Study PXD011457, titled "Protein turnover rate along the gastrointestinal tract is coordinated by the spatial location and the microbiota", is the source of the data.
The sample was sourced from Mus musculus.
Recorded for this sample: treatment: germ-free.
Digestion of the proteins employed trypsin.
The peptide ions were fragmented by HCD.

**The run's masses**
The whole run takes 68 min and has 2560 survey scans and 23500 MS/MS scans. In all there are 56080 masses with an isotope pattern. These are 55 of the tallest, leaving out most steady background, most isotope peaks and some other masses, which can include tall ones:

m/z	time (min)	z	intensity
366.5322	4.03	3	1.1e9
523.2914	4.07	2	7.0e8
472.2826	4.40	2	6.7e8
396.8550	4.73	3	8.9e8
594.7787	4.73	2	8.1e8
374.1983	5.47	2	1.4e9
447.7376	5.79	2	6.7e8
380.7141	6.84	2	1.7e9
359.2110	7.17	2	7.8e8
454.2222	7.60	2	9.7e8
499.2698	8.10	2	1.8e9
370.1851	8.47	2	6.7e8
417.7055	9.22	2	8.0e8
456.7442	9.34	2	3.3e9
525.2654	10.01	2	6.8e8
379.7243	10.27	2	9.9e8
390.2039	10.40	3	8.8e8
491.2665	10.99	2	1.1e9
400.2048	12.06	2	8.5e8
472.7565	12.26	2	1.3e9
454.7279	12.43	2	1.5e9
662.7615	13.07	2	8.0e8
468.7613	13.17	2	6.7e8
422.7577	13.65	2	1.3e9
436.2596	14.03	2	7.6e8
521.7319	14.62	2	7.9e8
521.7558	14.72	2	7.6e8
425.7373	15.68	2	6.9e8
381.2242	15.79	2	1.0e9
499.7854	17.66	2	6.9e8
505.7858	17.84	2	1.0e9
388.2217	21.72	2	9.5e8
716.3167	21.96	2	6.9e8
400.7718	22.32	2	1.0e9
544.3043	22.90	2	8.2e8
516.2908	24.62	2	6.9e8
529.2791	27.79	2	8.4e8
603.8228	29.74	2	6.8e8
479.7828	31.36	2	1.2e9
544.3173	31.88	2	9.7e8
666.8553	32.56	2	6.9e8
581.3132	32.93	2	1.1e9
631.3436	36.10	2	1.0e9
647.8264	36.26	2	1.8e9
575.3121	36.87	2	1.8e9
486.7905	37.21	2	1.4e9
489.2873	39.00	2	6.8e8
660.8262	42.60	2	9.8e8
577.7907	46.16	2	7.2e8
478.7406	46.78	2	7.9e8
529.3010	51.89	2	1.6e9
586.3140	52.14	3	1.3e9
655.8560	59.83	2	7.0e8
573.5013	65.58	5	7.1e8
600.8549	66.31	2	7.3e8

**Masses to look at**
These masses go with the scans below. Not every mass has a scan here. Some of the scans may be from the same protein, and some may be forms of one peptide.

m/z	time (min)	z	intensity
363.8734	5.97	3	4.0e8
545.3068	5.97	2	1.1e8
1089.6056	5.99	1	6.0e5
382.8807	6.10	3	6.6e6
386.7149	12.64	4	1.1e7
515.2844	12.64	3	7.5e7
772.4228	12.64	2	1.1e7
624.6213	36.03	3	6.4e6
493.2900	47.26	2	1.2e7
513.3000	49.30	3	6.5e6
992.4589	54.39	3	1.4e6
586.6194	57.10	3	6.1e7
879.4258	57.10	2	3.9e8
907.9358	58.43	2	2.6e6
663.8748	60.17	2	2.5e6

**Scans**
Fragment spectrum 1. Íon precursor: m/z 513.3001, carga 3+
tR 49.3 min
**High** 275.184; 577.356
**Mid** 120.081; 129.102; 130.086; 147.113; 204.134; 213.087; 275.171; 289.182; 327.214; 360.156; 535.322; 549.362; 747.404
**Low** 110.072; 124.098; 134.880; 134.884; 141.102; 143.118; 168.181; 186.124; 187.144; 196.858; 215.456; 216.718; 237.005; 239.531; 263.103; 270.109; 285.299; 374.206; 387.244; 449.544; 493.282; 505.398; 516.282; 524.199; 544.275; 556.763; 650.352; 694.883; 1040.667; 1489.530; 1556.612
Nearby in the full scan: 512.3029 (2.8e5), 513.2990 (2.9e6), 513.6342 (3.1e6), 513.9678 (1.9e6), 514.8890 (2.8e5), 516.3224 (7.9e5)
Likeliest peptide: GIRIHLTPDFLAGK
Estimated confidence: 99%
Protein: Calcium-activated chloride channel regulator 1 (Clca1, Q9D7Z6)
Assigned peaks:
ion	m/z
b5	577.356
PD internal	213.087
PDF internal	360.156
y2	204.134
y1-H2O	129.102
b5^2+	289.182
y3	275.171
immonium F	120.081
y1	147.113
y7	747.404
a5	549.362
b3	327.214
y1-NH3	130.086
y5	535.322
immonium H	110.072
y6	650.352
a2	143.118
y2-H2O	186.124
y7^2+	374.206
b9-H2O^2+	493.282
DF internal	263.103
b7-H2O^2+	387.244
PDFLA internal	544.275

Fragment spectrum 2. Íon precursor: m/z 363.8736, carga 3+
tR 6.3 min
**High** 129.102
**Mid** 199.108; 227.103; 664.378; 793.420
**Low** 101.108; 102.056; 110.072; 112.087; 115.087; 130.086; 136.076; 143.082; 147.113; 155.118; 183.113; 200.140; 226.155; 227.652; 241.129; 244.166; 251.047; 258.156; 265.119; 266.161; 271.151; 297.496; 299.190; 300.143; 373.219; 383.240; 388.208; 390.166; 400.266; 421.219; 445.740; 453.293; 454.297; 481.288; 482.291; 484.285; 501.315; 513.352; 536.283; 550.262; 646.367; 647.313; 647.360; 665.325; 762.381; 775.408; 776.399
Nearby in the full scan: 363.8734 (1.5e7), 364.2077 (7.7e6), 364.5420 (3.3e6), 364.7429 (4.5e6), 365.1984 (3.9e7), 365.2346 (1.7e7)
Likeliest peptide: AKPEYTRPK
Estimated confidence: 99%
Protein: Calcium-activated chloride channel regulator 1 (Clca1, Q9D7Z6)
Assigned peaks:
ion	m/z
y1-H2O	129.102
y5	664.378
y6	793.420
immonium Y	136.076
y4	501.315
y2	244.166
y1	147.113
y7^2+	445.740
y1-NH3	130.086
YTR internal	421.219
y6-H2O	775.408
y2-H2O	226.155
b2-NH3	183.113
b2	200.140
EYTR internal	550.262
y3	400.266
y6-NH3	776.399
immonium R-NH3	112.087
immonium K	101.108
y6-H2O^2+	388.208
y4-NH3	484.285
PEY internal	390.166
y5-H2O	646.367
PEYTR internal	647.313
y7^3+	297.496
immonium E	102.056
y3-NH3	383.240

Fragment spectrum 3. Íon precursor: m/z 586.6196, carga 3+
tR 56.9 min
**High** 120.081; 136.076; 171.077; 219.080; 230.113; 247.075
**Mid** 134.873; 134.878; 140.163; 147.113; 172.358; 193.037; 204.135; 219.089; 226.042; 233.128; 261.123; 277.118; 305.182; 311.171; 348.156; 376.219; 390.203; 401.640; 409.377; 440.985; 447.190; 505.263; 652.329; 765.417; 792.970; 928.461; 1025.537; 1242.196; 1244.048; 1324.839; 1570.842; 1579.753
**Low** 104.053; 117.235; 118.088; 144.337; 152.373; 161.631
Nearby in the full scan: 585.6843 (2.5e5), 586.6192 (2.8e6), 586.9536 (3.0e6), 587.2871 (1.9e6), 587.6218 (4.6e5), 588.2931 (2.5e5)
Likeliest peptide: DMVTQASPYLFEATGK
Estimated confidence: 99%
Protein: Calcium-activated chloride channel regulator 1 (Clca1, Q9D7Z6)
Assigned peaks:
ion	m/z
a2	219.080
b2	247.075
TQ internal	230.113
immonium F	120.081
immonium Y	136.076
y4	376.219
y3	305.182
PY-CO internal	233.128
y5	505.263
y6	652.329
PY internal	261.123
y2	204.135
y1	147.113
y7	765.417
SPY internal	348.156
y9	1025.537
LFE internal	390.203
FE internal	277.118
b4	447.190
immonium M	104.053

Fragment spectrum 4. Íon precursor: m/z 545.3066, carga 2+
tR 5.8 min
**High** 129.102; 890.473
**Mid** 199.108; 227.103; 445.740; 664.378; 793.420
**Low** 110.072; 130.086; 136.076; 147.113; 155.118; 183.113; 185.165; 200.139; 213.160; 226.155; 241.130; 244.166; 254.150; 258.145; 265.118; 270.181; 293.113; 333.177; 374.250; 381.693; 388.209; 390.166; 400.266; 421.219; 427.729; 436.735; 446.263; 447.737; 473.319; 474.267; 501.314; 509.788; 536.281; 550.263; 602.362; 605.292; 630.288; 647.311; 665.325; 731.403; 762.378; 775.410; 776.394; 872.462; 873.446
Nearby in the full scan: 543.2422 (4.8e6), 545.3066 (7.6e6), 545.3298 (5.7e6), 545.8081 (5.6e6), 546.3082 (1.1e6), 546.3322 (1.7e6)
Same neutral mass as scan 2, in a different charge state. Recurring here: that scan's b2, y1, y2, y3, y4, y5, y6 and y7^2+.
Likeliest peptide: AKPEYTRPK
Estimated confidence: 99%
Protein: Calcium-activated chloride channel regulator 1 (Clca1, Q9D7Z6)
Assigned peaks:
ion	m/z
y1-H2O	129.102
y7	890.473
y5	664.378
y7^2+	445.740
y6	793.420
PE-CO internal	199.108
PE internal	227.103
immonium Y	136.076
b2	200.139
PEYTR internal	647.311
y4	501.314
YT internal	265.118
y1	147.113
y7-NH3	873.446
y2	244.166
y6-H2O	775.410
YTR internal	421.219
b2-NH3	183.113
PEY internal	390.166
y1-NH3	130.086
y2-H2O	226.155
y7-H2O	872.462
EY internal	293.113
EYTR internal	550.263
y3	400.266
y8^2+	509.788
y6-NH3	776.394
y7-H2O^2+	436.735
y6-H2O^2+	388.209

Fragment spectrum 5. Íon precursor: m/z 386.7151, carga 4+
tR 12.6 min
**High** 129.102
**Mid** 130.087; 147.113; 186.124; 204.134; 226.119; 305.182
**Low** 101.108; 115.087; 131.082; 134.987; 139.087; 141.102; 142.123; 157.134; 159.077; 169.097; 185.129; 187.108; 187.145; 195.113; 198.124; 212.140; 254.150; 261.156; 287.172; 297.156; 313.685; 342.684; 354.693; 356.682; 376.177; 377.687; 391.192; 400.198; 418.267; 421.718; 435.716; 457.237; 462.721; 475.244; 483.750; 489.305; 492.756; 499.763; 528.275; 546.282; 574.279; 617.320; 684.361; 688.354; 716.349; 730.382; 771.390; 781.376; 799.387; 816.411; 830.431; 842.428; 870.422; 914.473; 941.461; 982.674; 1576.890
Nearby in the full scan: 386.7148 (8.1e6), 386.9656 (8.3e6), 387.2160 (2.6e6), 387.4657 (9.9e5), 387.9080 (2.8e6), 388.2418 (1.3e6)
Likeliest peptide: GKPQAVRC(+57.02)SAAITGK
Estimated confidence: 99%
Protein: Calcium-activated chloride channel regulator 1 (Clca1, Q9D7Z6)
Assigned peaks:
ion	m/z
y1-H2O	129.102
y3	305.182
y2	204.134
b2	186.124
y1-NH3	130.087
y1	147.113
y4	418.267
y5	489.305
b2-NH3	169.097
PQA internal	297.156
y2-NH3	187.108
b9^2+	492.756
immonium K	101.108
b9-H2O^2+	483.750
b10^2+	528.275
y3-H2O	287.172

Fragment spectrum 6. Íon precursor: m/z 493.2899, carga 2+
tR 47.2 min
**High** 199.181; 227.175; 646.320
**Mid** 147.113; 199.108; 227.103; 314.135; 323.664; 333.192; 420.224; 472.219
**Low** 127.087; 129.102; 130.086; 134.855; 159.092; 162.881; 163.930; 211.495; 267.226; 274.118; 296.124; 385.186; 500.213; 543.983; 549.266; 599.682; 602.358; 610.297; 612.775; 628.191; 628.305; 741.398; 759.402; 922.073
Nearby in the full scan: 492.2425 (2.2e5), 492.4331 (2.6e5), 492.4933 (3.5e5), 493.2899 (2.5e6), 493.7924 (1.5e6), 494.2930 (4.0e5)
Likeliest peptide: ILIPESWK
Estimated confidence: 99%
Protein: Calcium-activated chloride channel regulator 1 (Clca1, Q9D7Z6) (or a close relative)
Assigned peaks:
ion	m/z
a2	199.181
b2	227.175
y5	646.320
y3	420.224
PES internal	314.135
y1	147.113
PE internal	227.103
y2	333.192
y5^2+	323.664
PE-CO internal	199.108
y1-NH3	130.086
immonium W	159.092
y4	549.266
PES-H2O internal	296.124
y1-H2O	129.102
y5-H2O	628.305
y6	759.402
y6-H2O	741.398
PESW internal	500.213
SW internal	274.118

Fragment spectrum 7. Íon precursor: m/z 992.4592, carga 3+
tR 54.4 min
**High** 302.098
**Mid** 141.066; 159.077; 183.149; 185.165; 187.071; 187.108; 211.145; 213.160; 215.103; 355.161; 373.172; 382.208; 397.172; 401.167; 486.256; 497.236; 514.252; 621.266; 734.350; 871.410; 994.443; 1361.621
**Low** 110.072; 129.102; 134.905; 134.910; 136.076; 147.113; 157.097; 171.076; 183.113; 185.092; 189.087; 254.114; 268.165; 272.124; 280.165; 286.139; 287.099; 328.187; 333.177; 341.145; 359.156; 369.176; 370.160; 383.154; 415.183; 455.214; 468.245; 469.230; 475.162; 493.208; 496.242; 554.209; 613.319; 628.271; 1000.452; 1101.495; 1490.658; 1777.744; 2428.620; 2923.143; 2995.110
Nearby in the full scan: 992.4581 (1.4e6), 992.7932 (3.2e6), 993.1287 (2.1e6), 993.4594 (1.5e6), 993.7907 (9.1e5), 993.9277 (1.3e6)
Likeliest peptide: N(+0.98)ADVLVSTTSPLGNDEPYTEHIGAC(+57.02)GEK
Estimated confidence: 98%
Protein: Calcium-activated chloride channel regulator 1 (Clca1, Q9D7Z6)
Assigned peaks:
ion	m/z
b3	302.098
b4	401.167
a4	373.172
y6	621.266
b2	187.071
b5	514.252
VS internal	187.108
y12	1361.621
y8	871.410
PLGND internal	497.236
PL-CO internal	183.149
a5	486.256
a2	159.077
DV internal	215.103
y7	734.350
VL-CO internal	185.165
PL internal	211.145
PLGN internal	382.208
VL internal	213.160
y1	147.113
y4	493.208
DVL internal	328.187
y1-H2O	129.102
y3	333.177
ADV internal	286.139
y9	1000.452
ST-H2O internal	171.076
SP-CO internal	157.097
SP internal	185.092
PLG internal	268.165
y10	1101.495
b6	613.319
b5-H2O	496.242
y13	1490.658
ST internal	189.087
PYTEH internal	628.271
immonium H	110.072
immonium Y	136.076
b4-H2O	383.154
GND internal	287.099

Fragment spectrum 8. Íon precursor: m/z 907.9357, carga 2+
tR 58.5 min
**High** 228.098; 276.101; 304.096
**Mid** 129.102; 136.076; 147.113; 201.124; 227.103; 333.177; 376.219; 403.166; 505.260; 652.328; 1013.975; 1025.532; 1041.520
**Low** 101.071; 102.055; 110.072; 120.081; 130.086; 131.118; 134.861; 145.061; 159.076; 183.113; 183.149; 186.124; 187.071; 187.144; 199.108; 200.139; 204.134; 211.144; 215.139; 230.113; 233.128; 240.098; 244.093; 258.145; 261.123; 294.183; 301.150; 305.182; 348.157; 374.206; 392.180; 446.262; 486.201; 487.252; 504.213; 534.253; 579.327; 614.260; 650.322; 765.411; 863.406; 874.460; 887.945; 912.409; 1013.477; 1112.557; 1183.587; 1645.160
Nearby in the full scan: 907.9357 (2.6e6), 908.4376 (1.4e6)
Against scan 3, this peptide measures about 57.02 Da heavier. Shared peaks include scan 3's y1, y2, y3, y4, y5, y6, y7 and y9. Shifted by that mass: that scan's b2 to 304.096, b4 to 504.213.
Likeliest peptide: (+57.02)-DMVTQASPYLFEATGK
Estimated confidence: 70%
Protein: Calcium-activated chloride channel regulator 1 (Clca1, Q9D7Z6), if the peptide is right
Assigned peaks:
ion	m/z
a2	276.101
b2	304.096
b3	403.166
y1	147.113
y9	1025.532
y1-H2O	129.102
immonium Y	136.076
y4	376.219
y6	652.328
VT internal	201.124
y5	505.260
TQ internal	230.113
a1	145.061
y2	204.134
immonium E	102.055
PY internal	261.123
y1-NH3	130.086
PY-CO internal	233.128
y3	305.182
immonium Q	101.071
PYL internal	374.206
y10	1112.557
immonium F	120.081
y7	765.411
b4	504.213
SPY internal	348.157
AS internal	159.076
TQA internal	301.150
y2-H2O	186.124
b5-H2O	614.260
b4-H2O	486.201
VT-H2O internal	183.113
y5-H2O	487.252
PYLFE internal	650.322

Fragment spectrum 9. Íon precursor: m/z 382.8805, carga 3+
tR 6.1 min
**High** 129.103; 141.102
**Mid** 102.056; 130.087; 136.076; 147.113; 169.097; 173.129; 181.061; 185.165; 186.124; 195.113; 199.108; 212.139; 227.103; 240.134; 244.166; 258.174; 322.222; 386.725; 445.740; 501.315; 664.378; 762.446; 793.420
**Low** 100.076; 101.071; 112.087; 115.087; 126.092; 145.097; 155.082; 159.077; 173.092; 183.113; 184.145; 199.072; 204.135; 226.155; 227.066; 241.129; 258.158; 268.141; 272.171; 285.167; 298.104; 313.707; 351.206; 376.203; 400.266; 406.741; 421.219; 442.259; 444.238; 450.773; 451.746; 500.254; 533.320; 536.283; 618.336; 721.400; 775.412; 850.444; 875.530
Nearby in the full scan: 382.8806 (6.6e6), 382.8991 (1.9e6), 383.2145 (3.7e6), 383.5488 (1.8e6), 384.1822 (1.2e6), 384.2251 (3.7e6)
Relative to scan 2, the neutral mass is about 57.02 Da heavier. Recurring here: scan 2's y1, y2, y3, y4, y5, y6 and y7^2+.
Likeliest peptide: (+57.02)-AKPEYTRPK
Estimated confidence: 60%
Close rivals: AK(+57.02)PEYTRPK (10%)
Protein: Calcium-activated chloride channel regulator 1 (Clca1, Q9D7Z6), if the peptide is right
Assigned peaks (top candidate):
ion	m/z
y1-H2O	129.103
immonium Y	136.076
y1	147.113
b2-NH3	240.134
y1-NH3	130.087
y5	664.378
y6	793.420
b3-NH3^2+	169.097
y4	501.315
immonium E	102.056
y7^2+	445.740
y2	244.166
y3	400.266
a1	101.071
immonium R-NH3	112.087
y6-H2O	775.412
y2-H2O	226.155
YTR internal	421.219

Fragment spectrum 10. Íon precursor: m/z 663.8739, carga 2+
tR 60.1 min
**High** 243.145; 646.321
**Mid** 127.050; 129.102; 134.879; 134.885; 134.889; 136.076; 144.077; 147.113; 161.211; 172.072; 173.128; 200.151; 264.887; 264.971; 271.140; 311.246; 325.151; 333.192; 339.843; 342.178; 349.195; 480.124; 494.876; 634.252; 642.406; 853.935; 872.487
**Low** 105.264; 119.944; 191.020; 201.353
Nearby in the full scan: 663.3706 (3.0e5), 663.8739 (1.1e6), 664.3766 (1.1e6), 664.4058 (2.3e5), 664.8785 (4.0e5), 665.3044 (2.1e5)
Compared with scan 6, the neutral mass is about 341.17 Da heavier. Shared peaks include that scan's y1, y2 and y5.
Likeliest peptide: (+57.02)-NVAILIPESWK
Estimated confidence: 85%
Protein: Calcium-activated chloride channel regulator 1 (Clca1, Q9D7Z6)
Assigned peaks:
ion	m/z
a2	243.145
y5	646.321
b2	271.140
b1	172.072
a1	144.077
y2	333.192
b3	342.178
y1	147.113
y7	872.487
y1-H2O	129.102
b3-NH3	325.151

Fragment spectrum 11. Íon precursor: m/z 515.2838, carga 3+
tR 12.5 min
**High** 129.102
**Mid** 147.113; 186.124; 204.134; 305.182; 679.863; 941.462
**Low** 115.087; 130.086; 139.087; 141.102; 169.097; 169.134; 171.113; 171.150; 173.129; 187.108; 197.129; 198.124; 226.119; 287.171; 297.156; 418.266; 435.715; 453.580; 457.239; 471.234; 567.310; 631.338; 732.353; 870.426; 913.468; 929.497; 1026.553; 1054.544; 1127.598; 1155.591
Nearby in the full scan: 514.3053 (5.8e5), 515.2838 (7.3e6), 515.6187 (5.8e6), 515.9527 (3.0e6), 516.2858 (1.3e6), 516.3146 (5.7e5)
Same neutral mass as scan 5, at another charge and at about the same time. Shared peaks include that scan's b2, y1, y2, y3 and y4.
Likeliest peptide: GKPQAVRC(+57.02)SAAITGK
Estimated confidence: 99%
Protein: Calcium-activated chloride channel regulator 1 (Clca1, Q9D7Z6)
Assigned peaks:
ion	m/z
y1-H2O	129.102
y2	204.134
y3	305.182
b2	186.124
y1	147.113
y13^2+	679.863
y1-NH3	130.086
y11^2+	567.310
y12^2+	631.338
b2-NH3	169.097
PQA internal	297.156
y4	418.266
y13^3+	453.580
y2-NH3	187.108
y3-H2O	287.171

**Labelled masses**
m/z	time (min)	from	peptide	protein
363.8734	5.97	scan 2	AKPEYTRPK	Clca1
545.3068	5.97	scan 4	AKPEYTRPK	Clca1
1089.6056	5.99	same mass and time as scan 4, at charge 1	AKPEYTRPK	Clca1
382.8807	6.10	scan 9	(+57.02)-AKPEYTRPK (uncertain)	Clca1, if the peptide is right
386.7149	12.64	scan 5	GKPQAVRC(+57.02)SAAITGK	Clca1
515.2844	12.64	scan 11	GKPQAVRC(+57.02)SAAITGK	Clca1
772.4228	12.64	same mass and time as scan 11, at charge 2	GKPQAVRC(+57.02)SAAITGK	Clca1
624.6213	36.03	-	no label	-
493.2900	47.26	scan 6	ILIPESWK	Clca1 (or a close relative)
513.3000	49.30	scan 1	GIRIHLTPDFLAGK	Clca1
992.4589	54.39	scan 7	N(+0.98)ADVLVSTTSPLGNDEPYTEHIGAC(+57.02)GEK	Clca1
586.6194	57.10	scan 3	DMVTQASPYLFEATGK	Clca1
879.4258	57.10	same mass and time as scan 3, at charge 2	DMVTQASPYLFEATGK	Clca1
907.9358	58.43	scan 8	(+57.02)-DMVTQASPYLFEATGK (uncertain)	Clca1, if the peptide is right
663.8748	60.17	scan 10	(+57.02)-NVAILIPESWK	Clca1

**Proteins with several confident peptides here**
- Scans 1, 2, 3, 4, 5, 6, 7, 10 and 11: 7 peptides of Calcium-activated chloride channel regulator 1 (Clca1, Q9D7Z6). These scans cover residues 55-70, 76-95, 101-142 and 180-194 of its 913 residues. 1 of the peptides could also come from a close relative. Scans 8 and 9 may belong here too.